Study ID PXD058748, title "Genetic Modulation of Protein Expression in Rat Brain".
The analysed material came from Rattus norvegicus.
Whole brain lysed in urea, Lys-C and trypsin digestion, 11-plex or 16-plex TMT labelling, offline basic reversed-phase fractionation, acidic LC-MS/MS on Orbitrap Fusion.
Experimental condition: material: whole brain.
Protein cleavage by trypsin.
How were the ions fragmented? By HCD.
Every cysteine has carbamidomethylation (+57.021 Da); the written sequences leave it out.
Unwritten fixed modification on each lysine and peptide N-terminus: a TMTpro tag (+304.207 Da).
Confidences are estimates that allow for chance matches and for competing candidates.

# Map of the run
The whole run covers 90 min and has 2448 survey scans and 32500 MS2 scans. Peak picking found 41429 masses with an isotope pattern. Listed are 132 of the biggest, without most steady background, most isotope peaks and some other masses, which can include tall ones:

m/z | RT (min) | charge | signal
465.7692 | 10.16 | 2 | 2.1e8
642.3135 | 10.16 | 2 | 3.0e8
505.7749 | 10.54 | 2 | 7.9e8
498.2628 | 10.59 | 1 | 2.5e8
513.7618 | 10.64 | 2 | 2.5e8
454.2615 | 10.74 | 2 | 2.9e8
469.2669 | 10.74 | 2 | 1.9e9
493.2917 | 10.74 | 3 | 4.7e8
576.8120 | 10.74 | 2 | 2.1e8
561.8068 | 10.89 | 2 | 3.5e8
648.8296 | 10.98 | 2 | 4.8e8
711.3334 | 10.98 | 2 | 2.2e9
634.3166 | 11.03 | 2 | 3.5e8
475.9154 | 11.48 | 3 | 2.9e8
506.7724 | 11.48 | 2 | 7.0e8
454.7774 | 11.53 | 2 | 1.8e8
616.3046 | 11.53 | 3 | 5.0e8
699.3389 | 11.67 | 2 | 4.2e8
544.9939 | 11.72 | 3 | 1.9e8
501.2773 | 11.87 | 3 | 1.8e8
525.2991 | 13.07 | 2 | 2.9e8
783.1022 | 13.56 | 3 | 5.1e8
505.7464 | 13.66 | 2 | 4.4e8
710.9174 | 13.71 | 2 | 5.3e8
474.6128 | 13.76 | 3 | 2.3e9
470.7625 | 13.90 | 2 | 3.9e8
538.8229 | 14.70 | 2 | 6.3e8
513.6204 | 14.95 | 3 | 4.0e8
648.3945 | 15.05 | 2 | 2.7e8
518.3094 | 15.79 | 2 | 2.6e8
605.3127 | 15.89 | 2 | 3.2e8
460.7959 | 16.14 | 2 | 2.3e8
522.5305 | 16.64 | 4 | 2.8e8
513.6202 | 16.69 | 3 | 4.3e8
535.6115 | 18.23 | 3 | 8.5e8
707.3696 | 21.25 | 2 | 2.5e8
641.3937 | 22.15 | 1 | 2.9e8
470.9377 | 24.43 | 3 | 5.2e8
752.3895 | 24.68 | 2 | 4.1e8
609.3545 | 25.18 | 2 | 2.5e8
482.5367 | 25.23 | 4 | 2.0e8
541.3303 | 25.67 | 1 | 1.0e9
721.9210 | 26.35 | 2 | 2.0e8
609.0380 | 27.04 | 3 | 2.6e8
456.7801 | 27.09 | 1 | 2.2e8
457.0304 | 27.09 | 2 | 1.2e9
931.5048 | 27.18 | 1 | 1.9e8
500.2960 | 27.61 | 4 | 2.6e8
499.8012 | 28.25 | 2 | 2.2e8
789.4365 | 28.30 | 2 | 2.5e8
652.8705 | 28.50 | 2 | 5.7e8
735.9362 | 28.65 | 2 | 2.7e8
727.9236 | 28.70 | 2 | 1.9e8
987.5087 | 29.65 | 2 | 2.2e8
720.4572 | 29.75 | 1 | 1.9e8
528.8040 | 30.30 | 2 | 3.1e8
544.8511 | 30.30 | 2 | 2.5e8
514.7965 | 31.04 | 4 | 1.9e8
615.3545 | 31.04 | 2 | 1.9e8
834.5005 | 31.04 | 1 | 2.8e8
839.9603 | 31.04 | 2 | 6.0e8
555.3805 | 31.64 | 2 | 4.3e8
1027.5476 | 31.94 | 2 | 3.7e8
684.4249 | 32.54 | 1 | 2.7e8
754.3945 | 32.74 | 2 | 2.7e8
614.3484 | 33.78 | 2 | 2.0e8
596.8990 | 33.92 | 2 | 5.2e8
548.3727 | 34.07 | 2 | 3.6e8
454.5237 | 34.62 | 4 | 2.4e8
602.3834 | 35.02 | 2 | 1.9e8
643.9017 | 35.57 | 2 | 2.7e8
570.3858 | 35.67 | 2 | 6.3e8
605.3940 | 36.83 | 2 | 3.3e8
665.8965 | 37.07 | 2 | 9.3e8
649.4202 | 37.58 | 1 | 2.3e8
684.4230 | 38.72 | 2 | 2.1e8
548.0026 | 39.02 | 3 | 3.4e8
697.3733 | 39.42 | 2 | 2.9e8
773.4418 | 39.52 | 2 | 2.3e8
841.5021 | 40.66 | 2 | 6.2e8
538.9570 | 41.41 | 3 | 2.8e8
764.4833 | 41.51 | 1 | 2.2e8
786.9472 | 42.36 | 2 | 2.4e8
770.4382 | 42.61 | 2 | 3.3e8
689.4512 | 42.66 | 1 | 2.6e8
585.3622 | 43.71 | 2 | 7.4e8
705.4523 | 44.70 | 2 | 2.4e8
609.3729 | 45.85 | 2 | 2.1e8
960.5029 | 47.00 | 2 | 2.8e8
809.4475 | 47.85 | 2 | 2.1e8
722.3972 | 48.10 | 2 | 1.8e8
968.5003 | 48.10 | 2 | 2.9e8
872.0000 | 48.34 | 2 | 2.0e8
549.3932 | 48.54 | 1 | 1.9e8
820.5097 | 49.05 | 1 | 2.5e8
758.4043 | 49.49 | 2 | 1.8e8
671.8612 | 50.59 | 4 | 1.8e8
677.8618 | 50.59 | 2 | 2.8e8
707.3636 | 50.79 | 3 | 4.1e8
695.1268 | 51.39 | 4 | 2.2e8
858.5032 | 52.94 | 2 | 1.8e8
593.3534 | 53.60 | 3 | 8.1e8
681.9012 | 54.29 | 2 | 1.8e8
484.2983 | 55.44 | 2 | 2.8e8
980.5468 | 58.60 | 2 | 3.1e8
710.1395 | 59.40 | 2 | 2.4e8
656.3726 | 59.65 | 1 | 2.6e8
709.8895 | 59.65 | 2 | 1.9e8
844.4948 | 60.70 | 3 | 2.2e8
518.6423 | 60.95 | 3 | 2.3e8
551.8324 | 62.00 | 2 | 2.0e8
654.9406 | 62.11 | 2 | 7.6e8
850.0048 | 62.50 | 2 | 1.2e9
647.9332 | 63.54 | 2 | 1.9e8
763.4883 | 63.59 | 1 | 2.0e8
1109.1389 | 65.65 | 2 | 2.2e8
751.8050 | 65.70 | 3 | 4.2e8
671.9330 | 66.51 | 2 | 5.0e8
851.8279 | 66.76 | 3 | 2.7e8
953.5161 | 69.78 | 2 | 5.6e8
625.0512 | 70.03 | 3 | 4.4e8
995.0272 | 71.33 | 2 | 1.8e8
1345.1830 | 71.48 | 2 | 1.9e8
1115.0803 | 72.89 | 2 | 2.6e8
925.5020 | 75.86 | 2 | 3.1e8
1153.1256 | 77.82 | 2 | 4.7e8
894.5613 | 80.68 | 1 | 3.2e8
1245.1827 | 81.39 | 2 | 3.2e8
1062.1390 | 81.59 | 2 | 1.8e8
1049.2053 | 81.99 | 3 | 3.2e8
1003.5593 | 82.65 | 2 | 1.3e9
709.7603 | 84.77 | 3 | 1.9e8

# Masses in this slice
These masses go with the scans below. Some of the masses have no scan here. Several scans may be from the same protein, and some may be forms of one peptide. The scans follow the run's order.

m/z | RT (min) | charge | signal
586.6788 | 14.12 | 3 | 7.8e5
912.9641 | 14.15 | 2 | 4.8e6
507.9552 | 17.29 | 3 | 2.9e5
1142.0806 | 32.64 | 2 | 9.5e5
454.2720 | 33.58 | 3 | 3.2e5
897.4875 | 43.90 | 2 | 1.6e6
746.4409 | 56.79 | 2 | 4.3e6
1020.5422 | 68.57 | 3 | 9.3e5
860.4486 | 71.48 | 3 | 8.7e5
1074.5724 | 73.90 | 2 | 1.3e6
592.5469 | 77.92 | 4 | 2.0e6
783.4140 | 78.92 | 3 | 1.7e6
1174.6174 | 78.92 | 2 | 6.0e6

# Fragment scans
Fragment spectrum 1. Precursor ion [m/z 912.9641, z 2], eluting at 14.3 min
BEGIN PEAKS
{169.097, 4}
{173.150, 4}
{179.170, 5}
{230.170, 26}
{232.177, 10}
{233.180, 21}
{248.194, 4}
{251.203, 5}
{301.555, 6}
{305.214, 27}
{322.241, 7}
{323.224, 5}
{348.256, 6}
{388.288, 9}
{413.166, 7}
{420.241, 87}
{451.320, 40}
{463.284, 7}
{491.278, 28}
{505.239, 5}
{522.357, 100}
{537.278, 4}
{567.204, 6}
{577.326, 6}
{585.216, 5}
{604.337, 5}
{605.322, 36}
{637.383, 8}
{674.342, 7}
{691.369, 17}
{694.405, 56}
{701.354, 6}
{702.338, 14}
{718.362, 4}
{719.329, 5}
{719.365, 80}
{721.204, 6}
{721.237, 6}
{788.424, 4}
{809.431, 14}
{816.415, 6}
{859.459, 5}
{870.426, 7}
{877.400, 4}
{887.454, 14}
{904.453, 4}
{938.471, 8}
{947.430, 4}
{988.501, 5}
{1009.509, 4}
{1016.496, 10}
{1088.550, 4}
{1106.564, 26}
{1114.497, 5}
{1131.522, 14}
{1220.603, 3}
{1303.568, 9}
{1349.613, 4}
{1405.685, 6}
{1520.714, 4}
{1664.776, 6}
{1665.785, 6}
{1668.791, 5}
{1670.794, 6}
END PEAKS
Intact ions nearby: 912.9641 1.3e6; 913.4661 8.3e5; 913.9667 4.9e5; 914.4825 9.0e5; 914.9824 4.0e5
Rank 1: DANNPAEDGDAK
Reliability: very high, 99%
Protein: Non-histone chromosomal protein HMG-17 (Hmgn2, P18437)
Fragment ions: y1 = 451.320; y2 = 522.357; y3 = 637.383; y4 = 694.405; y5 = 809.431; y6 = 938.471; y7 = 1009.509; y8 = 1106.564; y9 = 1220.603; y11 = 1405.685; b1 = 420.241; b2 = 491.278; b3 = 605.322; b4 = 719.365; b5 = 816.415; b6 = 887.454; b7 = 1016.496; b8 = 1131.522; b10 = 1303.568; y8-18 = 1088.550; b4-18 = 701.354; b4-17 = 702.338; b6-17 = 870.426; b8-17 = 1114.497; a2 = 463.284; a3 = 577.326; a4 = 691.369; a5 = 788.424; a6 = 859.459; a7 = 988.501; p-17^2 = 904.453; PA internal = 169.097; PAED internal = 413.166; PAEDGD internal = 585.216; tag ion = 305.214

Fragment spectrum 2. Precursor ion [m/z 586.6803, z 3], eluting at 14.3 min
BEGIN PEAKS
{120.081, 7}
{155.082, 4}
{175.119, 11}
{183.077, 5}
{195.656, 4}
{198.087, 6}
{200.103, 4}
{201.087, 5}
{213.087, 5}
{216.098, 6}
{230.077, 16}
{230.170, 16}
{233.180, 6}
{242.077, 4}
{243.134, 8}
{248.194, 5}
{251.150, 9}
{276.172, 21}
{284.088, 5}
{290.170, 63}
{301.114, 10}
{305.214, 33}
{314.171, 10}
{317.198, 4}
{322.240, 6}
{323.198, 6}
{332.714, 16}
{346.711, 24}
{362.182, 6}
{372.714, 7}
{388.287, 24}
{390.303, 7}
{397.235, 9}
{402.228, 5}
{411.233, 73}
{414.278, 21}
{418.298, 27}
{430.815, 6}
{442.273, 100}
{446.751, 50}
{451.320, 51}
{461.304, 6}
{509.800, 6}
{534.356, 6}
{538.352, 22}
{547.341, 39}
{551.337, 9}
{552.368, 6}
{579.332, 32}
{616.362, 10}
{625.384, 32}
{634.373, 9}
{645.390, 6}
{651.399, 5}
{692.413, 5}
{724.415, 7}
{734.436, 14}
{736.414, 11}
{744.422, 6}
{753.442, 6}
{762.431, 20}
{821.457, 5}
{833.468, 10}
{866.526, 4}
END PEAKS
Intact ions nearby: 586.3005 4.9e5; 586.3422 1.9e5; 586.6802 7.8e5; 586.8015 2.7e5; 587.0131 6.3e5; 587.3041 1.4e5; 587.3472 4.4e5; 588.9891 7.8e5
Rank 1: HHLEALQSSK
Reliability: high, 90%
Protein: Amphiphysin (Amph, O08838)
Fragment ions: y1 = 451.320; y2 = 538.352; y3 = 625.384; y4 = 753.442; y5 = 866.526; b1 = 442.273; b2 = 579.332; b2^2 = 290.170; b3 = 692.413; b3^2 = 346.711; b4 = 821.457; b4^2 = 411.233; b5^2 = 446.751; y4-17 = 736.414; b4-18^2 = 402.228; a1 = 414.278; a2 = 551.337; EA-18 internal = 183.077; QS-18 internal = 198.087; EA internal = 201.087; QS internal = 216.098; LE internal = 243.134; HL internal = 251.150; LEA internal = 314.171; tag ion = 305.214

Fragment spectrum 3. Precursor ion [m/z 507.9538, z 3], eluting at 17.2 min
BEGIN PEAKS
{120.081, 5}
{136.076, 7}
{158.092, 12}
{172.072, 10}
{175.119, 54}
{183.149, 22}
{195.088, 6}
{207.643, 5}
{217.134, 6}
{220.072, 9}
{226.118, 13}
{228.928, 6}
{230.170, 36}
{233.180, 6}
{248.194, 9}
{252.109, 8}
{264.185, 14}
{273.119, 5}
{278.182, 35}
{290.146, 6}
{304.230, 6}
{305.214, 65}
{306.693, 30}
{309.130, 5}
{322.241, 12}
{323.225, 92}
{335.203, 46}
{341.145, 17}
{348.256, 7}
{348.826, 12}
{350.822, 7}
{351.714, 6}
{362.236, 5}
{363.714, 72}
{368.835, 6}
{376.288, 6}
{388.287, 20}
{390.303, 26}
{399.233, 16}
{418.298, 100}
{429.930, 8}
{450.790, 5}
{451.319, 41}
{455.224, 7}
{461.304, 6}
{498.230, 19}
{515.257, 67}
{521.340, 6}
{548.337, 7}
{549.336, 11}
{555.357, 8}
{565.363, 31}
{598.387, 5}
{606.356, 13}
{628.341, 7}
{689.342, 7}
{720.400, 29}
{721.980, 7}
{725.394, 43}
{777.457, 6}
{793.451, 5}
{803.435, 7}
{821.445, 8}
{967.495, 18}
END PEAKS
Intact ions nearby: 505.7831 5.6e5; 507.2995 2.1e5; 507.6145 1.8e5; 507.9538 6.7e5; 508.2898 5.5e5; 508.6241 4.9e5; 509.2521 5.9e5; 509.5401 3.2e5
Rank 1: LHGGGAPLPQDR
Reliability: very high, 99%
Protein: Sortilin-related receptor (Sorl1, P0DSP1)
Fragment ions: y1 = 175.119; y2 = 290.146; y4 = 515.257; y5 = 628.341; y6 = 725.394; y10 = 967.495; b1 = 418.298; b2 = 555.357; b2^2 = 278.182; b3^2 = 306.693; b4^2 = 335.203; b5^2 = 363.714; b6^2 = 399.233; y1-17 = 158.092; y2-17 = 273.119; y4-17 = 498.230; a1 = 390.303; GGG internal = 172.072; HG internal = 195.088; PQ internal = 226.118; HGG internal = 252.109; HGGG internal = 309.130; PQD internal = 341.145; tag ion = 305.214

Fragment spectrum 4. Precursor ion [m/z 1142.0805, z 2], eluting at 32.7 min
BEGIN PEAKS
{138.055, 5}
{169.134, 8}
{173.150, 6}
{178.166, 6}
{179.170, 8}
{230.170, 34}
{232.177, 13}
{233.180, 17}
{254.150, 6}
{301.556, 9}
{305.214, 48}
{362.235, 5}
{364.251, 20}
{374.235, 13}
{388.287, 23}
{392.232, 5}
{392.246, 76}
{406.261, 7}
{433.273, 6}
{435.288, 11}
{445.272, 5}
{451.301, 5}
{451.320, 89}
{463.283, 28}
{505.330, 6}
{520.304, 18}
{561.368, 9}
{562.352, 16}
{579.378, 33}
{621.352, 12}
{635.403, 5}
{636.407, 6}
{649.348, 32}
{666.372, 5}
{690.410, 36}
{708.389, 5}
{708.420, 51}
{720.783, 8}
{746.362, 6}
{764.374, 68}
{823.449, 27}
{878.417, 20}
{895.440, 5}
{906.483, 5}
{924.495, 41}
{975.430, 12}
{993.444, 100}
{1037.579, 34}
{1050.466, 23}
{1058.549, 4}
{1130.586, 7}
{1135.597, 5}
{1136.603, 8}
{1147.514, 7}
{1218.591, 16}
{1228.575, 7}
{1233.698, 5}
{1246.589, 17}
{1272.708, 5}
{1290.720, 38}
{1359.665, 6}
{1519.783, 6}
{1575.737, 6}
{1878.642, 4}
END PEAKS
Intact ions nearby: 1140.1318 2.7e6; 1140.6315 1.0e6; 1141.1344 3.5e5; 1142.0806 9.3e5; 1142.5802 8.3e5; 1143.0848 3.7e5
Rank 1: SAGEDNDGPVLTDEQK
Reliability: very high, 99%
Protein: ADP-ribosylation factor-like protein 6-interacting protein 4 (Arl6ip4, Q4V8I5)
Fragment ions: y1 = 451.320; y2 = 579.378; y3 = 708.420; y4 = 823.449; y5 = 924.495; y6 = 1037.579; y8 = 1233.698; y9 = 1290.720; y11 = 1519.783; b1 = 392.246; b2 = 463.283; b3 = 520.304; b4 = 649.348; b5 = 764.374; b6 = 878.417; b7 = 993.444; b8 = 1050.466; b9 = 1147.514; b10 = 1246.589; b11 = 1359.665; b13 = 1575.737; y2-18 = 561.368; y2-17 = 562.352; y3-18 = 690.410; y5-18 = 906.483; y9-18 = 1272.708; b2-18 = 445.272; b5-18 = 746.362; b7-18 = 975.430; b10-18 = 1228.575; a1 = 364.251; a2 = 435.288; a4 = 621.352; a10 = 1218.591; GPV internal = 254.150; tag ion = 305.214

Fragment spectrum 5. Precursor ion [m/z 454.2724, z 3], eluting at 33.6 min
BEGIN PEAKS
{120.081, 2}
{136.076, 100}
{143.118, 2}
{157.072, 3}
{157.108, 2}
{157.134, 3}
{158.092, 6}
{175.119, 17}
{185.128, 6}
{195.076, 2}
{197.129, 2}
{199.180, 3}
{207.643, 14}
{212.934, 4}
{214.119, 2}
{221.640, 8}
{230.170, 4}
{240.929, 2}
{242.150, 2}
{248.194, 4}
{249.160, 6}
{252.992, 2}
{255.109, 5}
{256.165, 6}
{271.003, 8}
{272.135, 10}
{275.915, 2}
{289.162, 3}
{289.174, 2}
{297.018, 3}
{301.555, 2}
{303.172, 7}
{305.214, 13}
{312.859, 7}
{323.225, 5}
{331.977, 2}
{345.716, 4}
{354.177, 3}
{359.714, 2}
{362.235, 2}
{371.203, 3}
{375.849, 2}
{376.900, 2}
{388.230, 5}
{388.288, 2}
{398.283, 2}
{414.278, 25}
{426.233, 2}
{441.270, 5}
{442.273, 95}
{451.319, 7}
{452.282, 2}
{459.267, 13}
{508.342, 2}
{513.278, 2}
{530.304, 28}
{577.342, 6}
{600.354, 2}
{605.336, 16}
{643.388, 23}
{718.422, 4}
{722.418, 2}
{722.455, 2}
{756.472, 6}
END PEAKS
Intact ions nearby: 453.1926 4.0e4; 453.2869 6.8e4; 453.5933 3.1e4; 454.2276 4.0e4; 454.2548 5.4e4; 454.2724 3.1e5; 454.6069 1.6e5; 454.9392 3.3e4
Rank 1: HYLLAAVNR
Reliability: very high, 99%
Protein: Tetratricopeptide repeat protein 9C (Ttc9c, Q6P5P3)
Fragment ions: y1 = 175.119; y2 = 289.162; y3 = 388.230; y4 = 459.267; y5 = 530.304; y6 = 643.388; y7 = 756.472; b1 = 442.273; b1^2 = 221.640; b2 = 605.336; b2^2 = 303.172; b3 = 718.422; b3^2 = 359.714; y1-18 = 157.108; y1-17 = 158.092; y2-17 = 272.135; y3-17 = 371.203; y5-17 = 513.278; a1 = 414.278; a2 = 577.342; LA-28 internal = 157.134; LA internal = 185.128; VN internal = 214.119; AAV internal = 242.150; LAA internal = 256.165; imm Y = 136.076; tag ion = 305.214

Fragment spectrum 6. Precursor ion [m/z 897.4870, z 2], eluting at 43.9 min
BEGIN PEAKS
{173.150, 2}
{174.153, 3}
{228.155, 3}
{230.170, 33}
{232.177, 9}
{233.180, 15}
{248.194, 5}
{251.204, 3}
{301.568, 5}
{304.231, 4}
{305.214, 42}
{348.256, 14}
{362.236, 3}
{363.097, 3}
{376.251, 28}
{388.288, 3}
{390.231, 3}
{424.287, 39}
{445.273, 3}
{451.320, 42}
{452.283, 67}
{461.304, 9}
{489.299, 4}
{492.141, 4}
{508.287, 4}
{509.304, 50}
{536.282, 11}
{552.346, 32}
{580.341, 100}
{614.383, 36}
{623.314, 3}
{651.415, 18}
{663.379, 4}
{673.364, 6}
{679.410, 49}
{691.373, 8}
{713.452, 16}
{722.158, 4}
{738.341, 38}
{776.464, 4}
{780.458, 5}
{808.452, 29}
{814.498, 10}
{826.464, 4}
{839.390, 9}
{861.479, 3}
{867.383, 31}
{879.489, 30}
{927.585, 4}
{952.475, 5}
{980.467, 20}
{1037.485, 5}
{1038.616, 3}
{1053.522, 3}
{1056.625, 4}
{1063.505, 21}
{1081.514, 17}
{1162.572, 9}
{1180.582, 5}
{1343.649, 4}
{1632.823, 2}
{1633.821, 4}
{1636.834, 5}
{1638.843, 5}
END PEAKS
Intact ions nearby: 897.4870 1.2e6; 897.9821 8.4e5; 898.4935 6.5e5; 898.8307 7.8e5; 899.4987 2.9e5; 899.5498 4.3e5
Rank 1: ACSDELTVYK
Reliability: very high, 99%
Protein: Sortilin-related receptor (Sorl1, P0DSP1)
Fragment ions: y1 = 451.320; y2 = 614.383; y3 = 713.452; y4 = 814.498; y5 = 927.585; y6 = 1056.625; b1 = 376.251; b2 = 536.282; b3 = 623.314; b4 = 738.341; b5 = 867.383; b6 = 980.467; b7 = 1081.514; b8 = 1180.582; b9 = 1343.649; y6-18 = 1038.616; b7-18 = 1063.505; b8-18 = 1162.572; a1 = 348.256; a2 = 508.287; a5 = 839.390; a6 = 952.475; a7 = 1053.522; CSD internal = 363.097; CSDE internal = 492.141; tag ion = 305.214

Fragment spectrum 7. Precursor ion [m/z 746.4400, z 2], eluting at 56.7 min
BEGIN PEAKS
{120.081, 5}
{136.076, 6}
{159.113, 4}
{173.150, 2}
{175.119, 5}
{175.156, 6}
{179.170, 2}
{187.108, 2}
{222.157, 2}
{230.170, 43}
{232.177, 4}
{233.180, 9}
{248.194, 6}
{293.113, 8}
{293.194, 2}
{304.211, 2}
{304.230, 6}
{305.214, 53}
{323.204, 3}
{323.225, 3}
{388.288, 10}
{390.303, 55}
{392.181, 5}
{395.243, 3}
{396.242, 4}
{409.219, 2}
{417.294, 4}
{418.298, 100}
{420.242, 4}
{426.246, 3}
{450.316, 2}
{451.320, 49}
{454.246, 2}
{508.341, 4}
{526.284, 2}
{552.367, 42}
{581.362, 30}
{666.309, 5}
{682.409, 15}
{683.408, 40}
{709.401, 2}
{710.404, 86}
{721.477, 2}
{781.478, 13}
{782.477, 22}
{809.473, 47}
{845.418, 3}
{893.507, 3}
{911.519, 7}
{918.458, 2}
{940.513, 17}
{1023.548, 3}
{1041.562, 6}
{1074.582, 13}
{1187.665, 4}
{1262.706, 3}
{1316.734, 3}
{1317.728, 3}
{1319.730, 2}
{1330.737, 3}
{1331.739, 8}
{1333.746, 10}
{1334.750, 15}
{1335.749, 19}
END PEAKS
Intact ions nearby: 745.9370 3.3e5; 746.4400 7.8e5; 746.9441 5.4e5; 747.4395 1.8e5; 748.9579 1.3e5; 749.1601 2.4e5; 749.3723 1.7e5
Rank 1: LYEVMTK
Reliability: very high, 99%
Protein: Amphiphysin (Amph, O08838)
Fragment ions: y1 = 451.320; y2 = 552.367; y3 = 683.408; y4 = 782.477; y5 = 911.519; y6 = 1074.582; b1 = 418.298; b2 = 581.362; b3 = 710.404; b4 = 809.473; b5 = 940.513; b6 = 1041.562; y5-18 = 893.507; b6-18 = 1023.548; a1 = 390.303; a3 = 682.409; a4 = 781.478; YE internal = 293.113; YEV internal = 392.181; imm Y = 136.076; tag ion = 305.214

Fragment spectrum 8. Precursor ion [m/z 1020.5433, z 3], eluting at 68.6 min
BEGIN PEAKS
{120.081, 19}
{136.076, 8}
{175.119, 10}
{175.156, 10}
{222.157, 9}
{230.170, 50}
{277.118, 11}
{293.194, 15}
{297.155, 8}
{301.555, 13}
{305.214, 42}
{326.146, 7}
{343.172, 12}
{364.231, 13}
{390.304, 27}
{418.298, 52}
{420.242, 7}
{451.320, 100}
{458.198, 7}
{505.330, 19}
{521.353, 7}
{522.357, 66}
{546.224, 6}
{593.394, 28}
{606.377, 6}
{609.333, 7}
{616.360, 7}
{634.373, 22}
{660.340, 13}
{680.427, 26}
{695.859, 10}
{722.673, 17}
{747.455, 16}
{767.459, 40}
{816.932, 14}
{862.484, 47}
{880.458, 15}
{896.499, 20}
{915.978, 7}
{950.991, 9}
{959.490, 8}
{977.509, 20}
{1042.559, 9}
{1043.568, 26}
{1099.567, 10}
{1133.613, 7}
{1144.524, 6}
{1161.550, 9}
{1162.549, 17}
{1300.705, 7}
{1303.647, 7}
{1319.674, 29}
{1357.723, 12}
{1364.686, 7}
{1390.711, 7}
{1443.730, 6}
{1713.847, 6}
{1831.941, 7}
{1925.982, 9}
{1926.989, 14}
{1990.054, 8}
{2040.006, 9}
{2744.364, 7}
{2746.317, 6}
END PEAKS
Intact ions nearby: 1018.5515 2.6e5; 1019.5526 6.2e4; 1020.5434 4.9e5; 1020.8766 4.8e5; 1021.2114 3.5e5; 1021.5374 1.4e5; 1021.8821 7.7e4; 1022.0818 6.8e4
Rank 1: LSELDDRADALQAGASVFESSAAK
Reliability: very high, 99%
Protein: Vesicle-associated membrane protein 1 (Vamp1, Q63666)
Fragment ions: y1 = 451.320; y2 = 522.357; y3 = 593.394; y4 = 680.427; y5 = 767.459; y6 = 896.499; y7 = 1043.568; y10 = 1300.705; y11 = 1357.723; y19^2 = 1099.567; b1 = 418.298; b2 = 505.330; b3 = 634.373; b4 = 747.455; b5 = 862.484; b6 = 977.509; b7 = 1133.613; b9 = 1319.674; b9^2 = 660.340; b10 = 1390.711; b10^2 = 695.859; b14^2 = 880.458; b15^2 = 915.978; b16^2 = 959.490; b3-18 = 616.360; a1 = 390.304; a3 = 606.377; FE internal = 277.118; DRA internal = 343.172; DDRA internal = 458.198; imm F = 120.081; tag ion = 305.214

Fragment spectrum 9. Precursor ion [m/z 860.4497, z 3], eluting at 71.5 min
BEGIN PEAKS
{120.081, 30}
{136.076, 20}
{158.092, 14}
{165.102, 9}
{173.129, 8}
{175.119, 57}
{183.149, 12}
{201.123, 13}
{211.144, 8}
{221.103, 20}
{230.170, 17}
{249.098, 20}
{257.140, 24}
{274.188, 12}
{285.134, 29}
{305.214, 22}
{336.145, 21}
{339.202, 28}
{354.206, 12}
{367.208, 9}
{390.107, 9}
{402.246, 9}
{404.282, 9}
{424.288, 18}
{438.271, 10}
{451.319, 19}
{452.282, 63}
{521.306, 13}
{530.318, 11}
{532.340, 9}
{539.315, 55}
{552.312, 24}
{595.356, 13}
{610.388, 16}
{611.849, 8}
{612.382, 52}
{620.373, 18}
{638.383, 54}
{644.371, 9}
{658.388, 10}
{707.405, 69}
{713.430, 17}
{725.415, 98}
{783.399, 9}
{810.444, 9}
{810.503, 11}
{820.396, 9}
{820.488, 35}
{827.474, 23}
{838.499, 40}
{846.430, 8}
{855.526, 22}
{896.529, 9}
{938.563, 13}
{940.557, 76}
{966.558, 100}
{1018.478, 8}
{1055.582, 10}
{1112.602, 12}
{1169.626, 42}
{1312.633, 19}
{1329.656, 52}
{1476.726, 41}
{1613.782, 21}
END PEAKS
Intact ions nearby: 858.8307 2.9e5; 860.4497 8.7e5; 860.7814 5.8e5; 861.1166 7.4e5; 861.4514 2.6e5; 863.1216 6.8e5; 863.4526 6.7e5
Rank 1: FSVSLQHFCGGDLNTPIQVR
Reliability: very high, 99%
Protein: Copine-1 (Cpne1, D4A1R8)
Fragment ions: y1 = 175.119; y2 = 274.188; y3 = 402.246; y5 = 612.382; y6 = 713.430; y7 = 827.474; y8 = 940.557; y9 = 1055.582; y10 = 1112.602; y11 = 1169.626; y12 = 1329.656; y13 = 1476.726; y14 = 1613.782; b1 = 452.282; b2 = 539.315; b3 = 638.383; b4 = 725.415; b5 = 838.499; b6 = 966.558; b7^2 = 552.312; b12^2 = 820.396; y1-17 = 158.092; y5-17 = 595.356; y7-17 = 810.444; y12-17 = 1312.633; b2-18 = 521.306; b3-18 = 620.373; b4-18 = 707.405; b5-18 = 820.488; a1 = 424.288; a3 = 610.388; a5 = 810.503; a6 = 938.563; SL-28 internal = 173.129; PI-28 internal = 183.149; SL internal = 201.123; PI internal = 211.144; HF-28 internal = 257.140; HF internal = 285.134; PIQ internal = 339.202; CGGD internal = 390.107; PIQV internal = 438.271; imm F = 120.081; tag ion = 305.214

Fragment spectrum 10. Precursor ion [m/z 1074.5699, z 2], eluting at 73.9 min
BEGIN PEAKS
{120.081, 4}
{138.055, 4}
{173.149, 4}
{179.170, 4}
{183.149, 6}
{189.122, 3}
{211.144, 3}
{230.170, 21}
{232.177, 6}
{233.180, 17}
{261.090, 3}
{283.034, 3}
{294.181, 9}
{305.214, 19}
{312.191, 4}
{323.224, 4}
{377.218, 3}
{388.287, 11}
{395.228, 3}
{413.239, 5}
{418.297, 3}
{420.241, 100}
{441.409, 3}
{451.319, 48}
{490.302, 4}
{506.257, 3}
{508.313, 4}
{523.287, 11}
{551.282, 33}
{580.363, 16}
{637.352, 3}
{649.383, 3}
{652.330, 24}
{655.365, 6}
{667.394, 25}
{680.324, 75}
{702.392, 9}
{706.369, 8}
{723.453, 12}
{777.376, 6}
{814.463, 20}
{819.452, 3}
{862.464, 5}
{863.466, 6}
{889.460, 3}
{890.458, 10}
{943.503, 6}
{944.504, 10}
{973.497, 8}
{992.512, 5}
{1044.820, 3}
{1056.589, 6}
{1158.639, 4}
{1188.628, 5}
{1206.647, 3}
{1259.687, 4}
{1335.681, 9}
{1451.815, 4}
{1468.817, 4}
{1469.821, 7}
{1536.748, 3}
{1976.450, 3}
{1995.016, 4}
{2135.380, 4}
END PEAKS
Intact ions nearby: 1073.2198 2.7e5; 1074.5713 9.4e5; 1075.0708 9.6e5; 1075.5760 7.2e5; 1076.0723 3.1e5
Rank 1: DMEPLTTLEFSEK
Reliability: very high, 99%
Protein: protein-tyrosine-phosphatase (Ptprd, A0ABK0LD14)
Fragment ions: y1 = 451.319; y2 = 580.363; y3 = 667.394; y4 = 814.463; y5 = 943.503; y6 = 1056.589; y10 = 1468.817; b1 = 420.241; b2 = 551.282; b3 = 680.324; b4 = 777.376; b5 = 890.458; y3-18 = 649.383; b6-18 = 973.497; a2 = 523.287; a3 = 652.330; a5 = 862.464; PL-28 internal = 183.149; PL internal = 211.144; ME internal = 261.090; PLT-18 internal = 294.181; PLT internal = 312.191; PLTT internal = 413.239; PLTTLE internal = 655.365; imm F = 120.081; tag ion = 305.214

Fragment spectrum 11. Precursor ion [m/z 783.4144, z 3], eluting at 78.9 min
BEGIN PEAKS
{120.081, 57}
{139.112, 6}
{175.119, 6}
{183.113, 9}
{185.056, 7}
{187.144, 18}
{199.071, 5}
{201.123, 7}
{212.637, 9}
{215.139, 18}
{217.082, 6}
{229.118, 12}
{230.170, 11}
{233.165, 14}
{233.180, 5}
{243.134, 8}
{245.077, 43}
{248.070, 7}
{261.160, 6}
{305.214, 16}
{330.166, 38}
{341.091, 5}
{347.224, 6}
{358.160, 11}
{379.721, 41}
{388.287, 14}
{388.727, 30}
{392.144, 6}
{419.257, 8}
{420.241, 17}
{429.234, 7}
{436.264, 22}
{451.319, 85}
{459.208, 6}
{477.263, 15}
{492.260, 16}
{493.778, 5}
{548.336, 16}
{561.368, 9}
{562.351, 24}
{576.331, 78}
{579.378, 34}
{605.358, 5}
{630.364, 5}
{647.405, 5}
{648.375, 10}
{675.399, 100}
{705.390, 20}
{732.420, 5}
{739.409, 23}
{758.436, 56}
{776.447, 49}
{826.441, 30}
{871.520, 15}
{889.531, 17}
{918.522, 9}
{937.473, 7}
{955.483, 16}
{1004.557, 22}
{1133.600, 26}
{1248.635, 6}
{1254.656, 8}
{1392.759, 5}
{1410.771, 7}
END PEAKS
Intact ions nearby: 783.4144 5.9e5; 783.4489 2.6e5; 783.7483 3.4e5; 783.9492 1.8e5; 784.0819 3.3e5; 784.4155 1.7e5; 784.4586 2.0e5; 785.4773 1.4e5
Rank 1: DGVVTIDEFIESCQK
Reliability: very high, 99%
Protein: Kv channel-interacting protein 4 (Kcnip4, Q99MG9)
Fragment ions: y1 = 451.319; y2 = 579.378; y3 = 739.409; y4 = 826.441; y5 = 955.483; b1 = 420.241; b2 = 477.263; b3 = 576.331; b4 = 675.399; b5 = 776.447; b6 = 889.531; b7 = 1004.557; b8 = 1133.600; y2-18 = 561.368; y2-17 = 562.351; y5-18 = 937.473; b5-18 = 758.436; b6-18 = 871.520; a3 = 548.336; a4 = 647.405; VT-18 internal = 183.113; TI-28 internal = 187.144; ES-18 internal = 199.071; VT internal = 201.123; TI internal = 215.139; ES internal = 217.082; ID internal = 229.118; FI-28 internal = 233.165; IE internal = 243.134; DE internal = 245.077; SC internal = 248.070; FI internal = 261.160; TID internal = 330.166; IDE internal = 358.160; DEF internal = 392.144; VTID internal = 429.234; TIDE internal = 459.208; imm F = 120.081; tag ion = 305.214

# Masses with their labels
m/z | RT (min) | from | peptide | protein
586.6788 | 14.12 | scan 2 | HHLEALQSSK | Amph
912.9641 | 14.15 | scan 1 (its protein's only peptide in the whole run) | DANNPAEDGDAK | Hmgn2 (rests on one peptide)
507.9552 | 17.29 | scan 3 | LHGGGAPLPQDR | Sorl1
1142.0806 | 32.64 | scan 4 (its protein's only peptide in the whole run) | SAGEDNDGPVLTDEQK | Arl6ip4 (rests on one peptide)
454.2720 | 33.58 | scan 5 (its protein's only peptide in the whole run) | HYLLAAVNR | Ttc9c (rests on one peptide)
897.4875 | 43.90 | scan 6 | ACSDELTVYK | Sorl1
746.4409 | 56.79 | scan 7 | LYEVMTK | Amph
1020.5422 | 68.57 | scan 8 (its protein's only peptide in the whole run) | LSELDDRADALQAGASVFESSAAK | Vamp1 (rests on one peptide)
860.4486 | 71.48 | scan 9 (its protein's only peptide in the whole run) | FSVSLQHFCGGDLNTPIQVR | Cpne1 (rests on one peptide)
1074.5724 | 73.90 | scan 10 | DMEPLTTLEFSEK | Ptprd
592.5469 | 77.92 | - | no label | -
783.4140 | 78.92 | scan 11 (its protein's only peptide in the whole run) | DGVVTIDEFIESCQK | Kcnip4 (rests on one peptide)
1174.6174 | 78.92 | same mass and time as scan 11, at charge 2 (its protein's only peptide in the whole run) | DGVVTIDEFIESCQK | Kcnip4 (rests on one peptide)

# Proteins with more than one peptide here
- Scans 2 and 7: 2 peptides of Amphiphysin (Amph, O08838). These scans cover residues 150-159 and 227-233 of its 683 residues.
- Scans 3 and 6: 2 peptides of Sortilin-related receptor (Sorl1, P0DSP1). These scans cover residues 35-46 and 1548-1557 of its 2215 residues.